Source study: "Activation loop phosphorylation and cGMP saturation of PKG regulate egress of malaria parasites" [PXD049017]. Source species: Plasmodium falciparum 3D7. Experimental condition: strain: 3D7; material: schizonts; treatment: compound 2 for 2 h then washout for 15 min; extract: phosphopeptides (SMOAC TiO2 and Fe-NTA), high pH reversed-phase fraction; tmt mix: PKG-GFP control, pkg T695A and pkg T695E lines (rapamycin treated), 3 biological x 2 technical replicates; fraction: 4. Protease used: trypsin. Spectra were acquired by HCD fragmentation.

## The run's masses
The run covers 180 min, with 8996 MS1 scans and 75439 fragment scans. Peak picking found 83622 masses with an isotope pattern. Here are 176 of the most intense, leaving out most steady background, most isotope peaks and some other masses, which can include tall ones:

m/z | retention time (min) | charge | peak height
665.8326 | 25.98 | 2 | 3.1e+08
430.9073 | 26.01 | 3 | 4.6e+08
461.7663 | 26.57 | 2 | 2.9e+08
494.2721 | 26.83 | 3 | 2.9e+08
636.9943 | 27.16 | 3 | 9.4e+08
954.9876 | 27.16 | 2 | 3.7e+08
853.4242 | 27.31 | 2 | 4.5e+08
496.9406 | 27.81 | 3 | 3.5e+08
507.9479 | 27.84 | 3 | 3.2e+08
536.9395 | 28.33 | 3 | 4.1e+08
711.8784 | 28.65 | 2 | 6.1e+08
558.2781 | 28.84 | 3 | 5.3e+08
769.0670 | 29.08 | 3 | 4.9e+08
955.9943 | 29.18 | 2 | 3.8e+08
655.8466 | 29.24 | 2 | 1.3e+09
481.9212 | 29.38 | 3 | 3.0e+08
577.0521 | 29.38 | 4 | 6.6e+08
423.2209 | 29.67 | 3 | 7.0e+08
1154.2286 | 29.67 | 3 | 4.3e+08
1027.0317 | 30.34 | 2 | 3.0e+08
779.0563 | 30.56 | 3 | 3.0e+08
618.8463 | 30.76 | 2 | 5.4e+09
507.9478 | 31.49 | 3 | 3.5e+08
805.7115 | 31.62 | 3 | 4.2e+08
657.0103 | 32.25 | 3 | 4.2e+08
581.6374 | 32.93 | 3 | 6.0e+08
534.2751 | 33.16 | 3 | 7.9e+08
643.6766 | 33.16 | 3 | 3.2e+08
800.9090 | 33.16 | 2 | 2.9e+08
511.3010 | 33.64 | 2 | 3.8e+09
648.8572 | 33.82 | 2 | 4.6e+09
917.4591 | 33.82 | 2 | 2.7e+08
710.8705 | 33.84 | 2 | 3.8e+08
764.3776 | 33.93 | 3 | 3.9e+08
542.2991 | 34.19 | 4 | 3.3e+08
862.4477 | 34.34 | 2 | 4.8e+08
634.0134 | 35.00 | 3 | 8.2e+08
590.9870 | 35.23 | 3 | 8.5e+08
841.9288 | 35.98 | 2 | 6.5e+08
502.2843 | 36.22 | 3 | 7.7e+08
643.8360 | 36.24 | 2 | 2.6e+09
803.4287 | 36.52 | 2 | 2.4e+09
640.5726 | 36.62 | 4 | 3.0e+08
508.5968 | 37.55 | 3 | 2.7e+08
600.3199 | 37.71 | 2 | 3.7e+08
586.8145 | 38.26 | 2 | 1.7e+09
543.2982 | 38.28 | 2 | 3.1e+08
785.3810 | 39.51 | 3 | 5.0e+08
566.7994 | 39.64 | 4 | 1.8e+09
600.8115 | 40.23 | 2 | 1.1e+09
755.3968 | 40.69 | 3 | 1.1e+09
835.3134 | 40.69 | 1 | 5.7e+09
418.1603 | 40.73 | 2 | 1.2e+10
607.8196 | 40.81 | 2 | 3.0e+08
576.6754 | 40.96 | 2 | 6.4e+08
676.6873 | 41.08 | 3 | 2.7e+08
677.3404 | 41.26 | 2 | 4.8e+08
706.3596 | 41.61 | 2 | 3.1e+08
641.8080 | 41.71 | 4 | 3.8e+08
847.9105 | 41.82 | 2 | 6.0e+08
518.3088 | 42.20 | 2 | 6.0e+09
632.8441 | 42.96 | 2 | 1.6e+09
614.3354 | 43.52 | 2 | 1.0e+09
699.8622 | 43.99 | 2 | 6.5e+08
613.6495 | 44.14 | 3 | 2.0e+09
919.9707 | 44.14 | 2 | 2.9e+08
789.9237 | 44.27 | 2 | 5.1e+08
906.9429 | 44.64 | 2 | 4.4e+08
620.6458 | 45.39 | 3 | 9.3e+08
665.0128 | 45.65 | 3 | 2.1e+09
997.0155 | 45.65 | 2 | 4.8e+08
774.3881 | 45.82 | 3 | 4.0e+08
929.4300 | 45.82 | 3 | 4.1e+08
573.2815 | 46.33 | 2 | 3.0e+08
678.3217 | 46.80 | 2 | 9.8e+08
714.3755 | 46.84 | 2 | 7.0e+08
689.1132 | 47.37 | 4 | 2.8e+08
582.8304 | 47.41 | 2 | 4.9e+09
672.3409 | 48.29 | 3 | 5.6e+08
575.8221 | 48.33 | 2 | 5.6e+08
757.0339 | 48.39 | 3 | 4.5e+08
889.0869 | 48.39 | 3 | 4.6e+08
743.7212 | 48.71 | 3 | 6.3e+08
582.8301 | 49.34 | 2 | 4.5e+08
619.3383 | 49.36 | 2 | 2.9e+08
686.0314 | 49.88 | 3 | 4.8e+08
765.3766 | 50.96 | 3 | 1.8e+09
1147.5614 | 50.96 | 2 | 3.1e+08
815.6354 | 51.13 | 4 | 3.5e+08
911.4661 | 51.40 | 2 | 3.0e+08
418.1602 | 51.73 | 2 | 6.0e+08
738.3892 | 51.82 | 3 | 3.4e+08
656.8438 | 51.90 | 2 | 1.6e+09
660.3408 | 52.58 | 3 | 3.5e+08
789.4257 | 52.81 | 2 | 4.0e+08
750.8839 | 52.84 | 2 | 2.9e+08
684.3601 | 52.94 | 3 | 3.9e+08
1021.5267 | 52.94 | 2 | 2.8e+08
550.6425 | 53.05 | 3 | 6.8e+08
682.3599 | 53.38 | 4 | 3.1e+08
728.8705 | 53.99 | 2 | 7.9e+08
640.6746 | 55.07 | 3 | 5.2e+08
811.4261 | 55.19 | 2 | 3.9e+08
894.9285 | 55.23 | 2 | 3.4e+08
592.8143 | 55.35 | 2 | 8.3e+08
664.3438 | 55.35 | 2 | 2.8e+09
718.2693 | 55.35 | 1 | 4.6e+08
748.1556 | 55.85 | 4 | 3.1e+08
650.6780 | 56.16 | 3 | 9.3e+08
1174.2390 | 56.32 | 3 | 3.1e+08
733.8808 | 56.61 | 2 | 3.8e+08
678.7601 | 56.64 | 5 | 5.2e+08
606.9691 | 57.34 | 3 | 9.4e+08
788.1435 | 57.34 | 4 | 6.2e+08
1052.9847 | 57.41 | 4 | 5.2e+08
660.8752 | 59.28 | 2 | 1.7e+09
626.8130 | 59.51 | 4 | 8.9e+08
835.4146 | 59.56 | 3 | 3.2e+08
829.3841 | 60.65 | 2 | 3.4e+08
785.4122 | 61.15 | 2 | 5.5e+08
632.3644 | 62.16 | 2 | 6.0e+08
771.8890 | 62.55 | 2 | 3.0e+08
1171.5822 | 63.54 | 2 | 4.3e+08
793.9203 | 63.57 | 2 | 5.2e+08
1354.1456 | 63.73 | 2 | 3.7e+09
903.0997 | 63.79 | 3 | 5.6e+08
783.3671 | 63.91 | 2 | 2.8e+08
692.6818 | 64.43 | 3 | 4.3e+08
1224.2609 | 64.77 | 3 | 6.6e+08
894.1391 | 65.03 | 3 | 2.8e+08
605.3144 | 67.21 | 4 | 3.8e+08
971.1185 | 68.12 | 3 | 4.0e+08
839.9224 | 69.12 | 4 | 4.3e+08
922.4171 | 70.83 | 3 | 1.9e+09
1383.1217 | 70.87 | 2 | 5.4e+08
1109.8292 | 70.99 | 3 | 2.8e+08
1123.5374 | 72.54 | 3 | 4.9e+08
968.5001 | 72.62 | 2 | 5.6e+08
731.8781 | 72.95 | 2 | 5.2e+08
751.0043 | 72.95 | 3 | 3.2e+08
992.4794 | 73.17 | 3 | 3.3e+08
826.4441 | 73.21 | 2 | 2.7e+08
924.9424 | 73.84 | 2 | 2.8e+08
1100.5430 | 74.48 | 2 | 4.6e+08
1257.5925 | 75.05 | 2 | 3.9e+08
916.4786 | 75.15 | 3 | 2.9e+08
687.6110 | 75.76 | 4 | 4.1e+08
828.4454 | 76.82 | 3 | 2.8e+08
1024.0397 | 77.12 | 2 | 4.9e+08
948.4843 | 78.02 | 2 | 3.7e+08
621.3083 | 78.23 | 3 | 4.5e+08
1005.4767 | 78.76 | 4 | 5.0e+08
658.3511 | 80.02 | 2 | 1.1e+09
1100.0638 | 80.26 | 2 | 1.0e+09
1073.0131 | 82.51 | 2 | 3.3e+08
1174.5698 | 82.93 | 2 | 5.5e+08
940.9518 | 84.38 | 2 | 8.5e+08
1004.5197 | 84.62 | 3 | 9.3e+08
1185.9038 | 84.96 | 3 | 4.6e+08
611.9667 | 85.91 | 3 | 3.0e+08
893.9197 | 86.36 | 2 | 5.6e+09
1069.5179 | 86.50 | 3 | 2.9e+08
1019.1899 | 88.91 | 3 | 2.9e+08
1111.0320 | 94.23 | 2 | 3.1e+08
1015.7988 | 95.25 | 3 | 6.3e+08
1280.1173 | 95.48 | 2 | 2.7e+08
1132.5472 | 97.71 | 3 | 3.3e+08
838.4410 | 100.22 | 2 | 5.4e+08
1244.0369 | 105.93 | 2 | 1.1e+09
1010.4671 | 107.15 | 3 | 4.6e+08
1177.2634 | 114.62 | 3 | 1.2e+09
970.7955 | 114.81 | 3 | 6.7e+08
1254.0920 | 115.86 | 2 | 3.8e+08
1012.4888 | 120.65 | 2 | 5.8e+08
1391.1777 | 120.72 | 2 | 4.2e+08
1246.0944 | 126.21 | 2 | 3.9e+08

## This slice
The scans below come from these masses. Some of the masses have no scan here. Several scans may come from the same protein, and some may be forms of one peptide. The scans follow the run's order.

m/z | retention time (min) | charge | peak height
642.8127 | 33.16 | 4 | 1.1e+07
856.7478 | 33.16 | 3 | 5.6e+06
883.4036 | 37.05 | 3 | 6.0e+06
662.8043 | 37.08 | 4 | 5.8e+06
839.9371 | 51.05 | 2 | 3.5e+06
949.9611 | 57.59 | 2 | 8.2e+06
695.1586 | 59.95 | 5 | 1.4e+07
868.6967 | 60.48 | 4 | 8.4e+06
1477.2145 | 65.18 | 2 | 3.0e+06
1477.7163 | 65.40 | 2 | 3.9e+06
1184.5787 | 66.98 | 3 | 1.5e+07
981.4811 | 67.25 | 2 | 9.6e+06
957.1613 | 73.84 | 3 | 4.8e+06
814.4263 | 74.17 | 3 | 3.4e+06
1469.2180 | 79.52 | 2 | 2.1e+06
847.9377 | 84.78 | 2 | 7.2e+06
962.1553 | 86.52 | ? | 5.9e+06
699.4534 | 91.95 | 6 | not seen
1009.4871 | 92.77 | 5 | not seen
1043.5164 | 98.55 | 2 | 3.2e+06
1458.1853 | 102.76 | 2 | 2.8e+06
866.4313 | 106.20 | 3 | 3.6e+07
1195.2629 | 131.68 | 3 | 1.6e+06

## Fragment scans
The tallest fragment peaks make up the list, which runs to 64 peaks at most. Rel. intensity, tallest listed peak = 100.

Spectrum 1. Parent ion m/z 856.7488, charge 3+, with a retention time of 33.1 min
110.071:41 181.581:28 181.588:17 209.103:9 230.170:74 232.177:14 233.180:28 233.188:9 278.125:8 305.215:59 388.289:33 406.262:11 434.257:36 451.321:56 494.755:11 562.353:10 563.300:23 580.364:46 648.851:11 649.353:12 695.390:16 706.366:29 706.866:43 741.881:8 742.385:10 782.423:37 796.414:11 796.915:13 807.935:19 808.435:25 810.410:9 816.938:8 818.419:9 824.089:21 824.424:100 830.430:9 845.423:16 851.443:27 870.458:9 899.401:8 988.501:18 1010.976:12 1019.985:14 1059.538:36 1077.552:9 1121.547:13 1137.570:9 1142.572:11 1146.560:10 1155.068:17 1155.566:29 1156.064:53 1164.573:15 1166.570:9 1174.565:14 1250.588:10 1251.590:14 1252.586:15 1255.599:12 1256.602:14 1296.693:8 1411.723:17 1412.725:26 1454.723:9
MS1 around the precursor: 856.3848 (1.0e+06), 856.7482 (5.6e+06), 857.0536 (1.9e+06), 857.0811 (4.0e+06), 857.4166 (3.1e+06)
Assignments: 451.321 -> y1+, 580.364 -> y2+, 695.390 -> y3+, 782.423 -> y4+, 434.257 -> b1+, 563.300 -> b2+, 1296.693 -> b6+, 648.851 -> b6++, 1411.723 -> b7+, 706.366 -> b7++, 741.881 -> b8++, 810.410 -> b9++, 562.353 -> y2-H2O+, 851.443 -> y5-H3PO4+, 988.501 -> y6-H3PO4+, 494.755 -> y6-H3PO4++, 1059.538 -> y7-H3PO4+, 1174.565 -> y8-H3PO4+, 406.262 -> a1+, 824.089 -> p-H3PO4+++, 110.071 -> imm. H, 305.215 -> intact tag, 649.353 -> b6++ M+1, 706.866 -> b7++ M+1, 742.385 -> b8++ M+1, 1412.725 -> b7+ M+1
Call: [TMTpro]-EEGK[TMTpro]EDDAHS[Phospho]SDEK[TMTpro]
Est. probability: 0.95
Source protein: Protein transport protein SEC7, putative (PF3D7_1442900, Q8IL42)

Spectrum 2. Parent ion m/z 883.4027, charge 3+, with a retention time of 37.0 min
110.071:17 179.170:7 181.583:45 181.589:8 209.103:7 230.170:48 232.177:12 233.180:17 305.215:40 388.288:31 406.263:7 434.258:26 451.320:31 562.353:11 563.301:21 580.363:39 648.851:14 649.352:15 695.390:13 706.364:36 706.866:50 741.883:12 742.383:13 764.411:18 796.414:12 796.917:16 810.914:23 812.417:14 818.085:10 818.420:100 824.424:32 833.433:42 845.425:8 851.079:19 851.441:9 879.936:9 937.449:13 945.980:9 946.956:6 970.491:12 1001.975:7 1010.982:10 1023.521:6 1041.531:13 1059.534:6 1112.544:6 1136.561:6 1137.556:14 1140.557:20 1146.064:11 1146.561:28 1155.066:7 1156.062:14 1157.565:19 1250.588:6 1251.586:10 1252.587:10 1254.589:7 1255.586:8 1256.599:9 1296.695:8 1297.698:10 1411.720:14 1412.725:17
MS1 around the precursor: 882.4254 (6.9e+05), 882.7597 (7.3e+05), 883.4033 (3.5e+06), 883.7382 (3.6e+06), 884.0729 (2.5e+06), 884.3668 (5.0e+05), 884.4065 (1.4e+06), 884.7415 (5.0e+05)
Compared with scan 1, this peptide measures about 79.96 Da heavier. Recurring here: scan 1's b6+, b6++, b7+, b7++, b8++, y1+, y2+ and y3+.
Assignments: 451.320 -> y1+, 580.363 -> y2+, 695.390 -> y3+, 434.258 -> b1+, 563.301 -> b2+, 1296.695 -> b6+, 648.851 -> b6++, 1411.720 -> b7+, 706.364 -> b7++, 741.883 -> b8++, 562.353 -> y2-H2O+, 764.411 -> y4-H3PO4+, 406.263 -> a1+, 110.071 -> imm. H, 305.215 -> intact tag, 649.352 -> b6++ M+1, 706.866 -> b7++ M+1, 742.383 -> b8++ M+1, 1297.698 -> b6+ M+1, 1412.725 -> b7+ M+1
Call: [TMTpro]-EEGK[TMTpro]EDDAHS[Phospho]S[Phospho]DEK[TMTpro]
Est. probability: 0.99
Source protein: Protein transport protein SEC7, putative (PF3D7_1442900, Q8IL42)

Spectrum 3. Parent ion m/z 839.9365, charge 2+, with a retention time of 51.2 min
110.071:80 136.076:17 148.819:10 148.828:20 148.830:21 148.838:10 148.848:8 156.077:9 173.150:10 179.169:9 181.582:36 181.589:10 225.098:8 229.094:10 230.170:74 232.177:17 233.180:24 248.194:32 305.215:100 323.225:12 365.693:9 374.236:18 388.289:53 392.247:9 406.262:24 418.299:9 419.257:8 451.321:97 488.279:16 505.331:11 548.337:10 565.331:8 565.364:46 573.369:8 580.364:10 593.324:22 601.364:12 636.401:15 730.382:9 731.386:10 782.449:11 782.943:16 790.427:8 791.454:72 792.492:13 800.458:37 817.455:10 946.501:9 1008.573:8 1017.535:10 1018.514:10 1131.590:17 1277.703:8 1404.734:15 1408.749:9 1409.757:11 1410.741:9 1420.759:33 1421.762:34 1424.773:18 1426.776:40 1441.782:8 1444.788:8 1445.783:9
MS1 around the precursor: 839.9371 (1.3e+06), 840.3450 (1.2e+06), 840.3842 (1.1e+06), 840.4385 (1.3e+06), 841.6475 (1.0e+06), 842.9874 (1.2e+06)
Assignments: 451.321 -> y1+, 565.364 -> y2+, 636.401 -> y3+, 548.337 -> y2-NH3+, 488.279 -> b2-H3PO4+, 601.364 -> b3-H3PO4+, 305.215 -> intact tag
Call: [TMTpro]-S[Phospho]NLTNEANK[TMTpro]
Est. probability: 0.60
Source protein: Zinc finger protein, putative (PF3D7_1358500, Q8IDC0), if the peptide is right

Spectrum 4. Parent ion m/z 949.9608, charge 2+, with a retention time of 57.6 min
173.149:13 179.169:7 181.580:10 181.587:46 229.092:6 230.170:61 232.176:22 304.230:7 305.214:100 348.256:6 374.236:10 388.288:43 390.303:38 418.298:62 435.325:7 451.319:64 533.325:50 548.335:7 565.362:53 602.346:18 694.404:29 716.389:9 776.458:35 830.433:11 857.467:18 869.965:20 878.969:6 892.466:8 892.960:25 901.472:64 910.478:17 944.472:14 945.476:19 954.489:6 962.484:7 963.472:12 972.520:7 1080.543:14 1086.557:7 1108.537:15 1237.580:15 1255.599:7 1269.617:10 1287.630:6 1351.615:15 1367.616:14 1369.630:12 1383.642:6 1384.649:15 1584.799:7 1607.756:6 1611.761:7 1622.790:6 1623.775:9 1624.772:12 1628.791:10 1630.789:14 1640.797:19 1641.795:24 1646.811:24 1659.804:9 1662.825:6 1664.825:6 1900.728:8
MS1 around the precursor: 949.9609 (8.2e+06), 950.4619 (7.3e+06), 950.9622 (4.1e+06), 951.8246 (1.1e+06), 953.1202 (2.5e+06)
Assignments: 451.319 -> y1+, 565.362 -> y2+, 694.404 -> y3+, 857.467 -> y4+, 418.298 -> b1+, 533.325 -> b2+, 548.335 -> y2-NH3+, 954.489 -> y5-NH3+, 1383.642 -> y9-H3PO4+, 602.346 -> b3-H3PO4+, 716.389 -> b4-H3PO4+, 830.433 -> b5-H3PO4+, 944.472 -> b6-H3PO4+, 390.303 -> a1+, 305.214 -> intact tag
Call: [TMTpro]-IDS[Phospho]NNNYENK[TMTpro]
Est. probability: 0.99
Source protein: Uncharacterized protein (PF3D7_0416900, C0H4A9)

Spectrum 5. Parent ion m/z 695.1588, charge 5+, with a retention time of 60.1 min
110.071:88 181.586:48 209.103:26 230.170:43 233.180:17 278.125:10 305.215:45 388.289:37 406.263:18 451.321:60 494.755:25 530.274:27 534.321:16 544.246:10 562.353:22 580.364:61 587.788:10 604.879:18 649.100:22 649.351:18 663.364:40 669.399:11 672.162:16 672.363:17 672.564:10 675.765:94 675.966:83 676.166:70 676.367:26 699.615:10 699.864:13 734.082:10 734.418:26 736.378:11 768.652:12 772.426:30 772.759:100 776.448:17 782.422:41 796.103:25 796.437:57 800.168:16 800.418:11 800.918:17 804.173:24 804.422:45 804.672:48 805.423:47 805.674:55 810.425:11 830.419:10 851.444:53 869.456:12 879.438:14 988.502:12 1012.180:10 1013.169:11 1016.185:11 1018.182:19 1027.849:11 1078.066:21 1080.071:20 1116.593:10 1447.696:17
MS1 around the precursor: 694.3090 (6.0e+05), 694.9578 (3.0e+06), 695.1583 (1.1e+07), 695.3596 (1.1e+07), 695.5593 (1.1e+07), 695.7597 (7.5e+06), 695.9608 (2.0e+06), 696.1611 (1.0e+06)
Against scan 1, the neutral mass is about 903.53 Da heavier. Recurring here: that scan's y1+, y2+ and y4+.
Assignments: 451.321 -> y1+, 580.364 -> y2+, 782.422 -> y4+, 406.263 -> b1+, 534.321 -> b2+, 663.364 -> b3+, 776.448 -> b4+, 604.879 -> b5++, 669.399 -> b6++, 734.082 -> b11+++, 772.426 -> b12+++, 796.103 -> b13+++, 562.353 -> y2-H2O+, 851.444 -> y5-H3PO4+, 988.502 -> y6-H3PO4+, 494.755 -> y6-H3PO4++, 530.274 -> y7-H3PO4++, 587.788 -> y8-H3PO4++, 110.071 -> imm. H, 305.215 -> intact tag, 796.437 -> b13+++ M+1
Call: [TMTpro]-TQELK[TMTpro]EEGK[TMTpro]EDDAHS[Phospho]SDEK[TMTpro]
Est. probability: 0.95
Source protein: Protein transport protein SEC7, putative (PF3D7_1442900, Q8IL42)

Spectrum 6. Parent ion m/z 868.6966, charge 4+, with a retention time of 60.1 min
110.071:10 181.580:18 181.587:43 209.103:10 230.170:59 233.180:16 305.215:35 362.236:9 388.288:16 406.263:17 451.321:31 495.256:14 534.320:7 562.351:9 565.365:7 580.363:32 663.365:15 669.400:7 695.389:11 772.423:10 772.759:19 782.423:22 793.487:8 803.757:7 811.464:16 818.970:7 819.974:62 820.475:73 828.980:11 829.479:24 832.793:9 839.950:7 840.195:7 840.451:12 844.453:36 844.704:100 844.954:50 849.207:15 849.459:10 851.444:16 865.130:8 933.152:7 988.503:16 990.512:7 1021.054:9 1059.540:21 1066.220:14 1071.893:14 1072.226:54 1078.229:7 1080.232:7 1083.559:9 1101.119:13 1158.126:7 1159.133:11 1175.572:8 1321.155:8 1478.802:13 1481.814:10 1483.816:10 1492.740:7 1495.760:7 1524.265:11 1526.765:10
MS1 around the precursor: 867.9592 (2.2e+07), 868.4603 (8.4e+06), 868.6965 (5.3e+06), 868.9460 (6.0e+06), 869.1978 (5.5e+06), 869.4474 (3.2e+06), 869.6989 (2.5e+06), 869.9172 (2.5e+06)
Same neutral mass as scan 5, in a different charge state and at about the same time. Shared peaks include that scan's b1+, b2+, b3+, b6++, b12+++, y1+, y2+ and y4+.
Assignments: 451.321 -> y1+, 580.363 -> y2+, 695.389 -> y3+, 782.423 -> y4+, 406.263 -> b1+, 534.320 -> b2+, 663.365 -> b3+, 669.400 -> b6++, 1158.126 -> b12++, 772.423 -> b12+++, 562.351 -> y2-H2O+, 851.444 -> y5-H3PO4+, 988.503 -> y6-H3PO4+, 1059.540 -> y7-H3PO4+, 110.071 -> imm. H, 305.215 -> intact tag, 772.759 -> b12+++ M+1
Call: [TMTpro]-TQELK[TMTpro]EEGK[TMTpro]EDDAHS[Phospho]SDEK[TMTpro]
Est. probability: 0.98
Source protein: Protein transport protein SEC7, putative (PF3D7_1442900, Q8IL42)

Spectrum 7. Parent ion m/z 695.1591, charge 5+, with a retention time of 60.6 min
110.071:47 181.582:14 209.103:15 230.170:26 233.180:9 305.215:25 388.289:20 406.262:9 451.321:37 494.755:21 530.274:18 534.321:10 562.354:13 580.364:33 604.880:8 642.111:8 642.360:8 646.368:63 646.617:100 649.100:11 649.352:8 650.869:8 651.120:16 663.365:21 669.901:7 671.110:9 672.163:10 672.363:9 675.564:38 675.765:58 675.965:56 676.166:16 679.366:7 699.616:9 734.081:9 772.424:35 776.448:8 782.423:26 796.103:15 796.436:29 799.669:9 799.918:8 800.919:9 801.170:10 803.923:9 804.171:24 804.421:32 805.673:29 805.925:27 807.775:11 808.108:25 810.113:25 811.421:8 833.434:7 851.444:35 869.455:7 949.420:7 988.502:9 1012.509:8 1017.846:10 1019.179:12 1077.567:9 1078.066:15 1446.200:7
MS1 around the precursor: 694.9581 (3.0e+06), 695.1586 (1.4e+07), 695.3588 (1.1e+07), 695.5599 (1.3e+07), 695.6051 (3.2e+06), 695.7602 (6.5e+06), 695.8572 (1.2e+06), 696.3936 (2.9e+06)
Same precursor as scan 5 and at about the same time. Shared peaks include that scan's b4+, b5++, b11+++, b12+++, b13+++, y1+, y2+ and y4+.
Assignments: 451.321 -> y1+, 580.364 -> y2+, 782.423 -> y4+, 949.420 -> y5+, 406.262 -> b1+, 534.321 -> b2+, 663.365 -> b3+, 776.448 -> b4+, 604.880 -> b5++, 734.081 -> b11+++, 772.424 -> b12+++, 796.103 -> b13+++, 562.354 -> y2-H2O+, 851.444 -> y5-H3PO4+, 988.502 -> y6-H3PO4+, 494.755 -> y6-H3PO4++, 530.274 -> y7-H3PO4++, 675.564 -> p-H3PO4^5, 110.071 -> imm. H, 305.215 -> intact tag, 675.765 -> p-H3PO4^5 M+1, 675.965 -> p-H3PO4^5 M+2, 676.166 -> p-H3PO4^5 M+3, 796.436 -> b13+++ M+1
Call: [TMTpro]-TQELK[TMTpro]EEGK[TMTpro]EDDAHS[Phospho]SDEK[TMTpro]
Est. probability: 0.95
Source protein: Protein transport protein SEC7, putative (PF3D7_1442900, Q8IL42)

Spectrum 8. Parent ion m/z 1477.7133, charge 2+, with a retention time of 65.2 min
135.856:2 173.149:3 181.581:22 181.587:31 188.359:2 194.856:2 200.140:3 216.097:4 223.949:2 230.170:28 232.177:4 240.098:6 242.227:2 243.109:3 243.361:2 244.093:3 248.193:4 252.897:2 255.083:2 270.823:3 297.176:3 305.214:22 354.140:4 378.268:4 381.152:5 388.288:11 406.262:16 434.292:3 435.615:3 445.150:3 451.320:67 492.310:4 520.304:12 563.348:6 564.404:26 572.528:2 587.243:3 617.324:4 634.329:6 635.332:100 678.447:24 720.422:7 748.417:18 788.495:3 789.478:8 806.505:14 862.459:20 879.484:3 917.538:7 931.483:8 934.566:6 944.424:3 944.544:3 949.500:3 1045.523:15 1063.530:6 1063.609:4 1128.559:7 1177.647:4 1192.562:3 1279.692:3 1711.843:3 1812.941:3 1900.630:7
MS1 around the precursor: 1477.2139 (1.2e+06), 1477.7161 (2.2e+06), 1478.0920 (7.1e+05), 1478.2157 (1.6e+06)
Assignments: 451.320 -> y1+, 564.404 -> y2+, 678.447 -> y3+, 806.505 -> y4+, 934.566 -> y5+, 1063.609 -> y6+, 1177.647 -> y7+, 406.262 -> b1+, 520.304 -> b2+, 635.332 -> b3+, 748.417 -> b4+, 862.459 -> b5+, 949.500 -> b6+, 1063.530 -> b7+, 434.292 -> y1-NH3+, 788.495 -> y4-H2O+, 789.478 -> y4-NH3+, 917.538 -> y5-NH3+, 617.324 -> b3-H2O+, 931.483 -> b6-H2O+, 1045.523 -> b7-H2O+, 1192.562 -> b8-H2O+, 378.268 -> a1+, 492.310 -> a2+, 720.422 -> a4+, 216.097 -> NT internal, 243.109 -> QN internal, 244.093 -> NE internal, 305.214 -> intact tag
Call: [TMTpro]-TNDINSNM[Oxidation]IGT[Phospho]NTNEQQNIK[TMTpro] picked at isotope +1
Est. probability: 0.55
Close rivals: [TMTpro]-TNDINSNM[Oxidation]IGTNT[Phospho]NEQQNIK[TMTpro] picked at isotope +1, probability 0.35; [TMTpro]-TNDINS[Phospho]NM[Oxidation]IGTNTNEQQNIK[TMTpro] picked at isotope +1, probability 0.05
Source protein: Zinc finger protein, putative (PF3D7_1358500, Q8IDC0)

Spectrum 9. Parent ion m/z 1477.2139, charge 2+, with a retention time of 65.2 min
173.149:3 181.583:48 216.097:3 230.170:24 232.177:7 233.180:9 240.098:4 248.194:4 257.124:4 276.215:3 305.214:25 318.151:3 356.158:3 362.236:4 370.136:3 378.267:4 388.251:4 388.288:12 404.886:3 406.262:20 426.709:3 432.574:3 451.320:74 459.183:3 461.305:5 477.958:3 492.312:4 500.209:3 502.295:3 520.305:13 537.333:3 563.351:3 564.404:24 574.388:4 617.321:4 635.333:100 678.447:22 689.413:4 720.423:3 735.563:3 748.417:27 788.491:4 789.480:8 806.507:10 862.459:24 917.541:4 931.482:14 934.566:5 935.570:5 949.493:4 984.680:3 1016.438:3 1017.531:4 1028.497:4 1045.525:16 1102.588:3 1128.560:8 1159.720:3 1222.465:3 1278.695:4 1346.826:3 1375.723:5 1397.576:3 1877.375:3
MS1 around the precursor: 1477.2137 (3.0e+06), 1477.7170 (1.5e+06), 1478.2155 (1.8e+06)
Assignments: 451.320 -> y1+, 564.404 -> y2+, 678.447 -> y3+, 806.507 -> y4+, 934.566 -> y5+, 1278.695 -> y8+, 406.262 -> b1+, 520.305 -> b2+, 635.333 -> b3+, 748.417 -> b4+, 862.459 -> b5+, 949.493 -> b6+, 788.491 -> y4-H2O+, 789.480 -> y4-NH3+, 917.541 -> y5-NH3+, 1375.723 -> y9-NH3+, 502.295 -> b2-H2O+, 617.321 -> b3-H2O+, 931.482 -> b6-H2O+, 1045.525 -> b7-H2O+, 378.267 -> a1+, 492.312 -> a2+, 720.423 -> a4+, 216.097 -> NT internal, 257.124 -> QQ internal, 318.151 -> M[Oxidation]IG internal, 459.183 -> NTNE internal, 500.209 -> NEQQ internal, 305.214 -> intact tag, 935.570 -> y5+ M+1
Call: [TMTpro]-TNDINSNM[Oxidation]IGT[Phospho]NTNEQQNIK[TMTpro]
Est. probability: 0.65
Close rivals: [TMTpro]-TNDINS[Phospho]NM[Oxidation]IGTNTNEQQNIK[TMTpro], probability 0.30
Source protein: Zinc finger protein, putative (PF3D7_1358500, Q8IDC0)

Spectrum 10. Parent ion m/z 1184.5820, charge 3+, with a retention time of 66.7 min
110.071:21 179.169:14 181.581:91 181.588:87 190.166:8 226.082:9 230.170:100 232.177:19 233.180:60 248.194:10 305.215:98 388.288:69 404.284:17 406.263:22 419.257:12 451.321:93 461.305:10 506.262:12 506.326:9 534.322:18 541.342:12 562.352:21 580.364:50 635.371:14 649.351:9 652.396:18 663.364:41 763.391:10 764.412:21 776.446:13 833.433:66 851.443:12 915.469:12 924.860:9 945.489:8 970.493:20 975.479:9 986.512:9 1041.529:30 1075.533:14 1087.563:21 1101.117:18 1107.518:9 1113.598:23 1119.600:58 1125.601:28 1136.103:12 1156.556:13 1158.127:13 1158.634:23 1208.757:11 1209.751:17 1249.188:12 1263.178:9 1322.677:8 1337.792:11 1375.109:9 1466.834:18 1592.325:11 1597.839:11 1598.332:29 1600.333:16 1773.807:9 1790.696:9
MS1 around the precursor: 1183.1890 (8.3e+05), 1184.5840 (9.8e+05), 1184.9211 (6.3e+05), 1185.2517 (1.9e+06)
Compared with scan 7, the neutral mass is about 79.97 Da heavier. The peaks in common include scan 7's b1+, b2+, b3+, b4+, y1+ and y2+.
Assignments: 451.321 -> y1+, 580.364 -> y2+, 406.263 -> b1+, 534.322 -> b2+, 663.364 -> b3+, 776.446 -> b4+, 1208.757 -> b5+, 1337.792 -> b6+, 1466.834 -> b7+, 1158.127 -> b12++, 562.352 -> y2-H2O+, 764.412 -> y4-H3PO4+, 506.326 -> a2+, 635.371 -> a3+, 110.071 -> imm. H, 305.215 -> intact tag, 1158.634 -> b12++ M+1
Call: [TMTpro]-TQELK[TMTpro]EEGK[TMTpro]EDDAHS[Phospho]S[Phospho]DEK[TMTpro]
Est. probability: 0.99
Source protein: Protein transport protein SEC7, putative (PF3D7_1442900, Q8IL42)

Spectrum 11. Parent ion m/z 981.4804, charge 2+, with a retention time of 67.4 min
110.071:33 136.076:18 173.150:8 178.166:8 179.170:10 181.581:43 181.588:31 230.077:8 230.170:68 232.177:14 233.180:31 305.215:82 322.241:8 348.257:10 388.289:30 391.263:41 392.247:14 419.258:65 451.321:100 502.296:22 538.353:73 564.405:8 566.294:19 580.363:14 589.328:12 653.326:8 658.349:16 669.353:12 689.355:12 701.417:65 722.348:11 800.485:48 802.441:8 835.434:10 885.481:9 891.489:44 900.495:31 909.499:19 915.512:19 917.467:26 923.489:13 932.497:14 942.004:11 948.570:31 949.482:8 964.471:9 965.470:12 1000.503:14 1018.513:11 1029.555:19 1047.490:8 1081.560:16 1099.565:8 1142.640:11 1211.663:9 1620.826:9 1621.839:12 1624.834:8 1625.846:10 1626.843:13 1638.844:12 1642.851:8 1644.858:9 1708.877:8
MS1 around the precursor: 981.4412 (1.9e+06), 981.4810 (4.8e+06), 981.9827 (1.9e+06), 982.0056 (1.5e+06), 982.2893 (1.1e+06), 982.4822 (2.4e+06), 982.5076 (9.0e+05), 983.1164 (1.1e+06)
Assignments: 451.321 -> y1+, 538.353 -> y2+, 701.417 -> y3+, 800.485 -> y4+, 915.512 -> y5+, 1029.555 -> y6+, 1142.640 -> y7+, 419.258 -> b1+, 566.294 -> b2+, 653.326 -> b3+, 1211.663 -> y8-H3PO4+, 502.296 -> b2-CH4SO+, 589.328 -> b3-CH4SO+, 722.348 -> b4-H3PO4+, 835.434 -> b5-H3PO4+, 949.482 -> b6-H3PO4+, 391.263 -> a1+, 932.497 -> p-H3PO4++, 136.076 -> imm. Y, 305.215 -> intact tag
Call: [TMTpro]-NM[Oxidation]SS[Phospho]LNDVYSK[TMTpro]
Est. probability: 0.98
Source protein: Uncharacterized protein (PF3D7_0418300, Q8I1Q4)

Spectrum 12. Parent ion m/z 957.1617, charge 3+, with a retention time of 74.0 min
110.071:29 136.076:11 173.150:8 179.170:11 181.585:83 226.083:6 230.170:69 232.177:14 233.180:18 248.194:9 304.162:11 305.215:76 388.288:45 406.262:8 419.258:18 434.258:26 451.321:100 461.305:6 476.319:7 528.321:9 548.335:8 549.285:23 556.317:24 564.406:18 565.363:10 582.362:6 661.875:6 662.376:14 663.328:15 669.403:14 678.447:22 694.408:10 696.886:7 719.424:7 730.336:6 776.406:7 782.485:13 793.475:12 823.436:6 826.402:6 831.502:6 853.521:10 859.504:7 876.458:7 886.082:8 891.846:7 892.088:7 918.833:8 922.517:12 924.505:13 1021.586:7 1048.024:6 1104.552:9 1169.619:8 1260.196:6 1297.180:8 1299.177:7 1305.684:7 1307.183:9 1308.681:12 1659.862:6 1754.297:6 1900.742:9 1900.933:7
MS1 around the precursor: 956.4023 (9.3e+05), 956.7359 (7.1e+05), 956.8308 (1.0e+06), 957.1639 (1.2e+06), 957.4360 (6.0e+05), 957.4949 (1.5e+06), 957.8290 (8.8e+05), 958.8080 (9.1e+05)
Assignments: 451.321 -> y1+, 564.406 -> y2+, 678.447 -> y3+, 793.475 -> y4+, 922.517 -> y5+, 1021.586 -> y6+, 434.258 -> b1+, 549.285 -> b2+, 663.328 -> b3+, 776.406 -> b4+, 662.376 -> b6++, 1169.619 -> y15-H3PO4++, 696.886 -> b7-H3PO4++, 1104.552 -> b14-H3PO4++, 406.262 -> a1+, 924.505 -> p-H3PO4+++, 305.215 -> intact tag
Call: [TMTpro]-EDNIK[TMTpro]DS[Phospho]TQEVEDNIK[TMTpro]
Est. probability: 0.95
Source protein: Protein transport protein SEC7, putative (PF3D7_1442900, Q8IL42)

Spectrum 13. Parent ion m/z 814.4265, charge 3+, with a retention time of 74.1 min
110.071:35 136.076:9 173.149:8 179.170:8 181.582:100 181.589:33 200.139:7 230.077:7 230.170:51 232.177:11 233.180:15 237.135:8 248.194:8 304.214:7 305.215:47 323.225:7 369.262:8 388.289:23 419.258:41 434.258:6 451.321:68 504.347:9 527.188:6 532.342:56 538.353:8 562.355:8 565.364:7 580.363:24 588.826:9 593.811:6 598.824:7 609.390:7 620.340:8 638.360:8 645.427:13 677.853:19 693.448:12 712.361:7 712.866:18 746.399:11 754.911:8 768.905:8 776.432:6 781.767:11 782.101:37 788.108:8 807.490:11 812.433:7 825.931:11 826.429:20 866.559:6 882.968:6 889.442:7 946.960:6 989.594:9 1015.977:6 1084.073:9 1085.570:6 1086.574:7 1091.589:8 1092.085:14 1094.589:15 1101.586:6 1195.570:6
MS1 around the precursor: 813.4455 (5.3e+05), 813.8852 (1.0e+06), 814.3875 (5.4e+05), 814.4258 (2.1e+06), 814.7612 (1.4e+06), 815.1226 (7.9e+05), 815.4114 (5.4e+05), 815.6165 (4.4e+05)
Assignments: 451.321 -> y1+, 580.363 -> y2+, 693.448 -> y3+, 807.490 -> y4+, 369.262 -> b1++, 866.559 -> b2+, 620.340 -> b5++, 677.853 -> b6++, 562.355 -> y2-H2O+, 989.594 -> y6-H3PO4+, 712.361 -> b7-H3PO4++, 768.905 -> b8-H3PO4++, 825.931 -> b9-H3PO4++, 781.767 -> p-H3PO4+++, 305.215 -> intact tag, 826.429 -> b9-H3PO4++ M+1
Call: [TMTpro]-K[TMTpro]EEEDDS[Phospho]LNIEK[TMTpro]
Est. probability: 0.99
Source protein: Exonuclease V, mitochondrial, putative (PF3D7_1458700, Q8IKP4)

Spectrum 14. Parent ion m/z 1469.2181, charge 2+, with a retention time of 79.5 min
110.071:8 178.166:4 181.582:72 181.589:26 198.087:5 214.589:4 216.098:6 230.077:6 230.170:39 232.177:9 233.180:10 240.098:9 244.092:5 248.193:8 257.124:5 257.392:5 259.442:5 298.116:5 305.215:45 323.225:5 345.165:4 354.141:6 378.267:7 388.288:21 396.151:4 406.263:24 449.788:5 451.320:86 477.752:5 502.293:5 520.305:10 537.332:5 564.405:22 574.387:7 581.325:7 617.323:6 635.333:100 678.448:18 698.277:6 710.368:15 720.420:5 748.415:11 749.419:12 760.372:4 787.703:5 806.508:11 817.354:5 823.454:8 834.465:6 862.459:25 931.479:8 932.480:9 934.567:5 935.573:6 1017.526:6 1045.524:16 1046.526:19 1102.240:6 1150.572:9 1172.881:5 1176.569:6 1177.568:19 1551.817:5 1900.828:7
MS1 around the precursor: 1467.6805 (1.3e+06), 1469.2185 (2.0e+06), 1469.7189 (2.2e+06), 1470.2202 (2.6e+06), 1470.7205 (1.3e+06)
Assignments: 451.320 -> y1+, 564.405 -> y2+, 678.448 -> y3+, 806.508 -> y4+, 934.567 -> y5+, 406.263 -> b1+, 520.305 -> b2+, 635.333 -> b3+, 748.415 -> b4+, 862.459 -> b5+, 823.454 -> y12-H2O++, 1046.526 -> y16-H3PO4++, 502.293 -> b2-H2O+, 617.323 -> b3-H2O+, 931.479 -> b6-H3PO4+, 1045.524 -> b7-H3PO4+, 1176.569 -> b8-H3PO4+, 378.267 -> a1+, 720.420 -> a4+, 834.465 -> a5+, 198.087 -> TN-H2O internal, 216.098 -> TN internal, 230.077 -> ND internal, 244.092 -> NE internal, 257.124 -> QQ internal, 305.215 -> intact tag, 935.573 -> y5+ M+1
Call: [TMTpro]-TNDINS[Phospho]NMIGTNTNEQQNIK[TMTpro]
Est. probability: 0.90
Source protein: Zinc finger protein, putative (PF3D7_1358500, Q8IDC0)

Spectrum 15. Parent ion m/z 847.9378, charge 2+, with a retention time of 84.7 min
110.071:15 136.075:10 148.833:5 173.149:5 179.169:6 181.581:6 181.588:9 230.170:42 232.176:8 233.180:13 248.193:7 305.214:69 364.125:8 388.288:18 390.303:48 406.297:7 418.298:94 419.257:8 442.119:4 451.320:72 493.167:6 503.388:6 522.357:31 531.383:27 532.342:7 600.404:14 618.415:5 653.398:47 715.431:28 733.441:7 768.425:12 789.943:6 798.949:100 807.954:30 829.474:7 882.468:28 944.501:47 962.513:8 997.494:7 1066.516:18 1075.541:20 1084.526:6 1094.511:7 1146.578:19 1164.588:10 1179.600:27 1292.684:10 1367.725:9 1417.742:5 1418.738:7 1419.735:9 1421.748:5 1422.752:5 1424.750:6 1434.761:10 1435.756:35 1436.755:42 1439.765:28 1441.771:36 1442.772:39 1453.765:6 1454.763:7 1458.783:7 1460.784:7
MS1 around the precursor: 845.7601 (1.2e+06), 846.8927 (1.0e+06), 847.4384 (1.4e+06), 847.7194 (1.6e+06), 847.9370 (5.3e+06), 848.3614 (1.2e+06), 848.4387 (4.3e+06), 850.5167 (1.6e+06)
Assignments: 451.320 -> y1+, 522.357 -> y2+, 653.398 -> y3+, 768.425 -> y4+, 882.468 -> y5+, 997.494 -> y6+, 418.298 -> b1+, 531.383 -> b2+, 1066.516 -> y7-H3PO4+, 1179.600 -> y8-H3PO4+, 600.404 -> b3-H3PO4+, 715.431 -> b4-H3PO4+, 829.474 -> b5-H3PO4+, 944.501 -> b6-H3PO4+, 1075.541 -> b7-H3PO4+, 1146.578 -> b8-H3PO4+, 390.303 -> a1+, 503.388 -> a2+, 798.949 -> p-H3PO4++, 305.214 -> intact tag
Call: [TMTpro]-LIS[Phospho]DNDMAK[TMTpro]
Est. probability: 0.99
Source protein: Uncharacterized protein (PF3D7_0416900, C0H4A9)

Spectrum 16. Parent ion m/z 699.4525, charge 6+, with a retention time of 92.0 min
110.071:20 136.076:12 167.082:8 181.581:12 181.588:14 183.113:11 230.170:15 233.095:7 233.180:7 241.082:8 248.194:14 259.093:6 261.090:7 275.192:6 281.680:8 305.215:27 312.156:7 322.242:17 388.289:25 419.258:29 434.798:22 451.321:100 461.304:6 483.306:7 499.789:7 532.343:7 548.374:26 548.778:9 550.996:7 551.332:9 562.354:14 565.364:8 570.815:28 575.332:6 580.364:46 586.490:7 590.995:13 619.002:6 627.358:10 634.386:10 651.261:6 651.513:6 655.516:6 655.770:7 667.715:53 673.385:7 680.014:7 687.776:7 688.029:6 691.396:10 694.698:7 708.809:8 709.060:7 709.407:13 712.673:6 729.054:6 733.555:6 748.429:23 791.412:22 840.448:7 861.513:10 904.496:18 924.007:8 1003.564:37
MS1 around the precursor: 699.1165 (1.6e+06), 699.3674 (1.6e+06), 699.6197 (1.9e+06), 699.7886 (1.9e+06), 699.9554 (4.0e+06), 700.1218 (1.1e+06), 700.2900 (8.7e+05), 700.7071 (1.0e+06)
Assignments: no assignments
Call: unidentified

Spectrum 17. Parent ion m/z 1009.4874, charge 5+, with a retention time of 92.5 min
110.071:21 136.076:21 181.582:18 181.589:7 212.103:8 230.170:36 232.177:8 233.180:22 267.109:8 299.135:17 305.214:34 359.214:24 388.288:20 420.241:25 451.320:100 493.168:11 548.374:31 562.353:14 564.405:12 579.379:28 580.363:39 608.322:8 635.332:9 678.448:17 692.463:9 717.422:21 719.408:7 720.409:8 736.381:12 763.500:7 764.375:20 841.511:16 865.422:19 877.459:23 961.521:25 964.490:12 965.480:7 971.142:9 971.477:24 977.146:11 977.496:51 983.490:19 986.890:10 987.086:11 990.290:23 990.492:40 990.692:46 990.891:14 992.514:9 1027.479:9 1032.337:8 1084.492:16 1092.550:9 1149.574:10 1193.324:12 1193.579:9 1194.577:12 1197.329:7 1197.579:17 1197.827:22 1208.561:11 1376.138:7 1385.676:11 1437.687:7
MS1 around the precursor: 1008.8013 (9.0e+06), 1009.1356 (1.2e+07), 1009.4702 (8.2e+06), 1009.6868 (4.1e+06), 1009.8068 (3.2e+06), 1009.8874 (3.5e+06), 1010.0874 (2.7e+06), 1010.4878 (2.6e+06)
Assignments: 451.320 -> y1+, 580.363 -> y2+, 717.422 -> y3+, 359.214 -> y3++, 420.241 -> b1+, 608.322 -> b3+, 736.381 -> b4+, 865.422 -> b5+, 964.490 -> b6+, 1208.561 -> b8+, 562.353 -> y2-H2O+, 983.490 -> b12-NH3++, 110.071 -> imm. H, 305.214 -> intact tag
Call: [TMTpro]-DSTQEVEDNIK[TMTpro]DS[Phospho]IEGNK[TMTpro]DDNANISNDDEEHEK[TMTpro]
Est. probability: 0.60
Close rivals: [TMTpro]-DSTQEVEDNIK[TMTpro]DSIEGNK[TMTpro]DDNANIS[Phospho]NDDEEHEK[TMTpro], probability 0.30
Source protein: Protein transport protein SEC7, putative (PF3D7_1442900, Q8IL42)

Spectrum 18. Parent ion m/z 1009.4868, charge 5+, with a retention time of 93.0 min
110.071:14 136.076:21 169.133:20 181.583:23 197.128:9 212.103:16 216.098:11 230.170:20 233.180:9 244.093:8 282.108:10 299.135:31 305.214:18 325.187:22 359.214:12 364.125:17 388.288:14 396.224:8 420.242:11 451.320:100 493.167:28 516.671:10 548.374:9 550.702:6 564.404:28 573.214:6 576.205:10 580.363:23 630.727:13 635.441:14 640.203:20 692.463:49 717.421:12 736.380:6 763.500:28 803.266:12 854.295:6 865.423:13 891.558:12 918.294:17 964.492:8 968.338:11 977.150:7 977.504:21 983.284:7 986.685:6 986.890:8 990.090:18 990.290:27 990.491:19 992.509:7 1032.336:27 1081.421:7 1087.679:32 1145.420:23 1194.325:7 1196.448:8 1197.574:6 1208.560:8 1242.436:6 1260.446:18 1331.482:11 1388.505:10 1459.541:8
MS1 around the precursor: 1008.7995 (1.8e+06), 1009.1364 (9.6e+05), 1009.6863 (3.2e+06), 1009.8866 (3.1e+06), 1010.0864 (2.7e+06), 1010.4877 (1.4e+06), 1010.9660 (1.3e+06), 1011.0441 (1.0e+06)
Assignments: 451.320 -> y1+, 580.363 -> y2+, 717.421 -> y3+, 359.214 -> y3++, 420.242 -> b1+, 736.380 -> b4+, 865.423 -> b5+, 964.492 -> b6+, 1208.560 -> b8+, 110.071 -> imm. H, 305.214 -> intact tag
Call: [TMTpro]-DSTQEVEDNIK[TMTpro]DS[Phospho]IEGNK[TMTpro]DDNANISNDDEEHEK[TMTpro]
Est. probability: 0.55
Close rivals: [TMTpro]-DSTQEVEDNIK[TMTpro]DSIEGNK[TMTpro]DDNANIS[Phospho]NDDEEHEK[TMTpro], probability 0.35
Source protein: Protein transport protein SEC7, putative (PF3D7_1442900, Q8IL42)

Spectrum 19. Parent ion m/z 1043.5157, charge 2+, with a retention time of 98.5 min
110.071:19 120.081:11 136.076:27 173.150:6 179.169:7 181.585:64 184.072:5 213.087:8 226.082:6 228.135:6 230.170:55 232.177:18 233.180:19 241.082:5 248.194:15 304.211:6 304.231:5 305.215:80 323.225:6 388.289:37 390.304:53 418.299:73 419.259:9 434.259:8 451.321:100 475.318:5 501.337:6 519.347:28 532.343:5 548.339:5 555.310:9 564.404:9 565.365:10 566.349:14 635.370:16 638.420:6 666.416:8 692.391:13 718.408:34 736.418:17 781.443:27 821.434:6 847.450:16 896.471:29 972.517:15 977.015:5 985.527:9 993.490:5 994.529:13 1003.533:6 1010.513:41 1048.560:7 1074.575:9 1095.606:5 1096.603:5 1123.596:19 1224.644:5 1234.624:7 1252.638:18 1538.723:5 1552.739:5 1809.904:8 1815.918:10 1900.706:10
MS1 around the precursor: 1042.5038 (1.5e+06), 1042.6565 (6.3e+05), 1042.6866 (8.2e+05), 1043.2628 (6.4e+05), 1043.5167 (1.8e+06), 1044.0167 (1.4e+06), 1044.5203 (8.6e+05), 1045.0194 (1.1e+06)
Assignments: 451.321 -> y1+, 566.349 -> y2+, 418.299 -> b1+, 519.347 -> b2+, 666.416 -> b3+, 781.443 -> b4+, 896.471 -> b5+, 1010.513 -> b6+, 1123.596 -> b7+, 1252.638 -> b8+, 548.339 -> y2-H2O+, 635.370 -> y3-H3PO4+, 736.418 -> y4-H3PO4+, 501.337 -> b2-H2O+, 993.490 -> b6-NH3+, 1234.624 -> b8-H2O+, 390.304 -> a1+, 638.420 -> a3+, 1095.606 -> a7+, 1224.644 -> a8+, 994.529 -> p-H3PO4++, 228.135 -> NI internal, 120.081 -> imm. F, 305.215 -> intact tag, 1096.603 -> a7+ M+1
Call: [TMTpro]-ITFDDNIETS[Phospho]DK[TMTpro]
Est. probability: 0.95
Source protein: Uncharacterized protein (PF3D7_0416900, C0H4A9)

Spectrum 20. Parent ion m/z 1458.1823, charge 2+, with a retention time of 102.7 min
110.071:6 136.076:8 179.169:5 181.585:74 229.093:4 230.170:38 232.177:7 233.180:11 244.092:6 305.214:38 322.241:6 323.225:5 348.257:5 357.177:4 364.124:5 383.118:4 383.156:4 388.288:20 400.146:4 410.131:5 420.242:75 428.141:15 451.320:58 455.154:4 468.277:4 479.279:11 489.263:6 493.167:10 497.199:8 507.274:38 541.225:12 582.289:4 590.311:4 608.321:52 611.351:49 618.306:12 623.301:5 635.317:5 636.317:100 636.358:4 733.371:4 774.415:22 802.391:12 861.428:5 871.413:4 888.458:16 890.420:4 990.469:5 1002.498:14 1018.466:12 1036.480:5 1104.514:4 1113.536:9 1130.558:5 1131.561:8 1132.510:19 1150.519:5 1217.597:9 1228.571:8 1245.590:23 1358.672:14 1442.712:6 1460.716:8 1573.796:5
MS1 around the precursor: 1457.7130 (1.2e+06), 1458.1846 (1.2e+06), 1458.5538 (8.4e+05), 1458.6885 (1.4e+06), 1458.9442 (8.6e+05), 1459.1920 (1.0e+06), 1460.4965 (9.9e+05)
Assignments: 451.320 -> y1+, 611.351 -> y2+, 774.415 -> y3+, 888.458 -> y4+, 1002.498 -> y5+, 1130.558 -> y6+, 1245.590 -> y7+, 1358.672 -> y8+, 420.242 -> b1+, 507.274 -> b2+, 636.317 -> b3+, 733.371 -> b4+, 1036.480 -> b7+, 1150.519 -> b8+, 1113.536 -> y6-NH3+, 1228.571 -> y7-NH3+, 489.263 -> b2-H2O+, 618.306 -> b3-H2O+, 802.391 -> b5-H2O+, 1018.466 -> b7-H2O+, 1132.510 -> b8-H2O+, 479.279 -> a2+, 608.321 -> a3+, 229.093 -> NN internal, 244.092 -> EN internal, 357.177 -> ENL internal, 410.131 -> T[Phospho]LD internal, 136.076 -> imm. Y, 305.214 -> intact tag
Call: [TMTpro]-DSEPSSENLLT[Phospho]LDQNNYC[Carbamidomethyl]K[TMTpro]
Est. probability: 0.55
Close rivals: [TMTpro]-DSEPS[Phospho]SENLLTLDQNNYC[Carbamidomethyl]K[TMTpro], probability 0.25; [TMTpro]-DSEPSS[Phospho]ENLLTLDQNNYC[Carbamidomethyl]K[TMTpro], probability 0.15
Source protein: Protein transport protein SEC7, putative (PF3D7_1442900, Q8IL42)

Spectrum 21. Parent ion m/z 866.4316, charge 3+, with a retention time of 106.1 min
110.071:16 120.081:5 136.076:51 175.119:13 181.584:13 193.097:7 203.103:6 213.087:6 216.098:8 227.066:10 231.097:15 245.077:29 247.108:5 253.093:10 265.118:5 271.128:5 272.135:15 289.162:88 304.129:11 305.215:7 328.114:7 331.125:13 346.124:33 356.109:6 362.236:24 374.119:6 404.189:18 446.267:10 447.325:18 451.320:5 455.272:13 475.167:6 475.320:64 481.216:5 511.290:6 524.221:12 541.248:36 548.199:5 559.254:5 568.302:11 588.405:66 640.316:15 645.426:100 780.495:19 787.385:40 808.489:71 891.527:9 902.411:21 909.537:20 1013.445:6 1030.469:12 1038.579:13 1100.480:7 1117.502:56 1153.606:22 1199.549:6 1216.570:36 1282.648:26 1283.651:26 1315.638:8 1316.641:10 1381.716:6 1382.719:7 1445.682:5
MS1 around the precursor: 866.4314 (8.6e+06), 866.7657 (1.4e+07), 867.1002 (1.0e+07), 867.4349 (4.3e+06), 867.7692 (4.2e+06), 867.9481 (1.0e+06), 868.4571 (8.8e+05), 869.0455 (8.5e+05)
Assignments: 175.119 -> y1+, 289.162 -> y2+, 404.189 -> y3+, 541.248 -> y4+, 271.128 -> y4++, 640.316 -> y5+, 787.385 -> y6+, 902.411 -> y7+, 1030.469 -> y8+, 1117.502 -> y9+, 559.254 -> y9++, 1216.570 -> y10+, 1315.638 -> y11+, 362.236 -> b1+, 475.320 -> b2+, 588.405 -> b3+, 645.426 -> b4+, 808.489 -> b5+, 909.537 -> b6+, 1038.579 -> b7+, 1153.606 -> b8+, 1282.648 -> b9+, 1381.716 -> b10+, 272.135 -> y2-NH3+, 524.221 -> y4-NH3+, 1013.445 -> y8-NH3+, 1100.480 -> y9-NH3+, 1199.549 -> y10-NH3+, 891.527 -> b6-H2O+, 447.325 -> a2+, 780.495 -> a5+, 203.103 -> TE-CO internal, 213.087 -> TE-H2O internal, 216.098 -> SQ internal, 227.066 -> ED-H2O internal, 231.097 -> TE internal, 245.077 -> ED internal, 247.108 -> YT-H2O internal, 253.093 -> HD internal, 265.118 -> YT internal, 328.114 -> TED-H2O internal, 331.125 -> SQD internal, 346.124 -> TED internal, 356.109 -> EDE-H2O internal, 374.119 -> EDE internal, 475.167 -> TEDE internal, 110.071 -> imm. H, 120.081 -> imm. F, 136.076 -> imm. Y, 305.215 -> intact tag, 1283.651 -> b9+ M+1, 1316.641 -> y11+ M+1, 1382.719 -> b10+ M+1
Call: [TMTpro]-GILGYTEDEVVSQDFVHDNR
Est. probability: 0.99
Source protein: Glyceraldehyde-3-phosphate dehydrogenase (PF3D7_1462800, Q8IKK7)

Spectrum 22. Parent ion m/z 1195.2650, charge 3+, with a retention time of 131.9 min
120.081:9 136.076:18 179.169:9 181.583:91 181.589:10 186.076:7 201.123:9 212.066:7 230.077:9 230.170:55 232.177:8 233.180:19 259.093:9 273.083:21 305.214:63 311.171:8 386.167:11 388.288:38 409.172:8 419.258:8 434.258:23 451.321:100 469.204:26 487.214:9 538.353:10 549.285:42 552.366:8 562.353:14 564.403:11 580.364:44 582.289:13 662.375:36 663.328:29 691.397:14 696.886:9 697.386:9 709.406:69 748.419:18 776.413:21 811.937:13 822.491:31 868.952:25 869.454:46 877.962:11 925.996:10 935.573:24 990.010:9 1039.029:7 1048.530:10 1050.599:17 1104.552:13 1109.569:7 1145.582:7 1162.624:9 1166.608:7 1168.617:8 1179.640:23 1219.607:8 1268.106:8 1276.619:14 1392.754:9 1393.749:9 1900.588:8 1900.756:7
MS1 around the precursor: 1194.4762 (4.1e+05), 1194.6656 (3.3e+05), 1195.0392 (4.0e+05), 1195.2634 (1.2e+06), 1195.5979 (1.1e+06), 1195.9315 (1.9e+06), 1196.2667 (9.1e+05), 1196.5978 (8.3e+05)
Assignments: 451.321 -> y1+, 580.364 -> y2+, 709.406 -> y3+, 822.491 -> y4+, 935.573 -> y5+, 1050.599 -> y6+, 1179.640 -> y7+, 1392.754 -> y9+, 696.886 -> y9++, 434.258 -> b1+, 549.285 -> b2+, 663.328 -> b3+, 776.413 -> b4+, 662.375 -> b6++, 562.353 -> y2-H2O+, 691.397 -> y3-H2O+, 1393.749 -> b7-NH3+, 868.952 -> b10-H3PO4++, 990.010 -> b12-H3PO4++, 1104.552 -> b14-H3PO4++, 748.419 -> a4+, 230.077 -> DN internal, 259.093 -> EE internal, 305.214 -> intact tag, 697.386 -> y9++ M+1, 869.454 -> b10-H3PO4++ M+1
Call: [TMTpro]-EDNIK[TMTpro]DST[Phospho]QDIEDNVEDLIEEK[TMTpro]
Est. probability: 0.60
Close rivals: [TMTpro]-EDNIK[TMTpro]DS[Phospho]TQDIEDNVEDLIEEK[TMTpro], probability 0.40
Source protein: Protein transport protein SEC7, putative (PF3D7_1442900, Q8IL42)

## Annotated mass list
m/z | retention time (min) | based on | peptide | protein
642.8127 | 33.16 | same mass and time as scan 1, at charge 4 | [TMTpro]-EEGK[TMTpro]EDDAHS[Phospho]SDEK[TMTpro] | Protein transport protein SEC7, putative (Q8IL42)
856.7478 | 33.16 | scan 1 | [TMTpro]-EEGK[TMTpro]EDDAHS[Phospho]SDEK[TMTpro] | Protein transport protein SEC7, putative (Q8IL42)
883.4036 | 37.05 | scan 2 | [TMTpro]-EEGK[TMTpro]EDDAHS[Phospho]S[Phospho]DEK[TMTpro] | Protein transport protein SEC7, putative (Q8IL42)
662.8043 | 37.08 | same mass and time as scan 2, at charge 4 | [TMTpro]-EEGK[TMTpro]EDDAHS[Phospho]S[Phospho]DEK[TMTpro] | Protein transport protein SEC7, putative (Q8IL42)
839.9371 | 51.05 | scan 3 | [TMTpro]-S[Phospho]NLTNEANK[TMTpro] (uncertain) | Zinc finger protein, putative (Q8IDC0), if the peptide is right
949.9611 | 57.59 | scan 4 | [TMTpro]-IDS[Phospho]NNNYENK[TMTpro] | Uncharacterized protein (C0H4A9)
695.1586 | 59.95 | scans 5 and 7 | [TMTpro]-TQELK[TMTpro]EEGK[TMTpro]EDDAHS[Phospho]SDEK[TMTpro] | Protein transport protein SEC7, putative (Q8IL42)
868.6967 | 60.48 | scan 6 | [TMTpro]-TQELK[TMTpro]EEGK[TMTpro]EDDAHS[Phospho]SDEK[TMTpro] | Protein transport protein SEC7, putative (Q8IL42)
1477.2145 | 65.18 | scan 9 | [TMTpro]-TNDINSNM[Oxidation]IGT[Phospho]NTNEQQNIK[TMTpro] (site uncertain) | Zinc finger protein, putative (Q8IDC0)
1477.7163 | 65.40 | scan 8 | [TMTpro]-TNDINSNM[Oxidation]IGT[Phospho]NTNEQQNIK[TMTpro] picked at isotope +1 (site uncertain) | Zinc finger protein, putative (Q8IDC0)
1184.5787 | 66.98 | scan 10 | [TMTpro]-TQELK[TMTpro]EEGK[TMTpro]EDDAHS[Phospho]S[Phospho]DEK[TMTpro] | Protein transport protein SEC7, putative (Q8IL42)
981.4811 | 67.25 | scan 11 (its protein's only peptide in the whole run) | [TMTpro]-NM[Oxidation]SS[Phospho]LNDVYSK[TMTpro] | Uncharacterized protein (Q8I1Q4) (rests on one peptide)
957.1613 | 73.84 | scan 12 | [TMTpro]-EDNIK[TMTpro]DS[Phospho]TQEVEDNIK[TMTpro] | Protein transport protein SEC7, putative (Q8IL42)
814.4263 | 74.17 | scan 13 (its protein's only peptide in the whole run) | [TMTpro]-K[TMTpro]EEEDDS[Phospho]LNIEK[TMTpro] | Exonuclease V, mitochondrial, putative (Q8IKP4) (rests on one peptide)
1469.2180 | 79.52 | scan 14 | [TMTpro]-TNDINS[Phospho]NMIGTNTNEQQNIK[TMTpro] | Zinc finger protein, putative (Q8IDC0)
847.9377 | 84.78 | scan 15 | [TMTpro]-LIS[Phospho]DNDMAK[TMTpro] | Uncharacterized protein (C0H4A9)
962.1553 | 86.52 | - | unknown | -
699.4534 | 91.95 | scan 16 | unknown | -
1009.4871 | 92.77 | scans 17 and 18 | [TMTpro]-DSTQEVEDNIK[TMTpro]DS[Phospho]IEGNK[TMTpro]DDNANISNDDEEHEK[TMTpro] (site uncertain) | Protein transport protein SEC7, putative (Q8IL42)
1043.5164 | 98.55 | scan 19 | [TMTpro]-ITFDDNIETS[Phospho]DK[TMTpro] | Uncharacterized protein (C0H4A9)
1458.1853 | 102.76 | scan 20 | [TMTpro]-DSEPSSENLLT[Phospho]LDQNNYC[Carbamidomethyl]K[TMTpro] (site uncertain) | Protein transport protein SEC7, putative (Q8IL42)
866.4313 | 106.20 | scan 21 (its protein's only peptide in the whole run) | [TMTpro]-GILGYTEDEVVSQDFVHDNR | Glyceraldehyde-3-phosphate dehydrogenase (Q8IKK7) (rests on one peptide)
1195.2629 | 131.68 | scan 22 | [TMTpro]-EDNIK[TMTpro]DST[Phospho]QDIEDNVEDLIEEK[TMTpro] (site uncertain) | Protein transport protein SEC7, putative (Q8IL42)

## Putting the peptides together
- Scans 1, 2, 5, 6, 7, 10, 12, 17, 18, 20 and 22: 6 peptides of Protein transport protein SEC7, putative (PF3D7_1442900, Q8IL42). These scans cover residues 2854-2872, 3290-3311 and 3323-3379 of its 3384 residues.
- Scans 4, 15 and 19: 3 peptides of Uncharacterized protein (PF3D7_0416900, C0H4A9). These scans cover residues 1600-1608, 1652-1663 and 2211-2220 of its 2422 residues.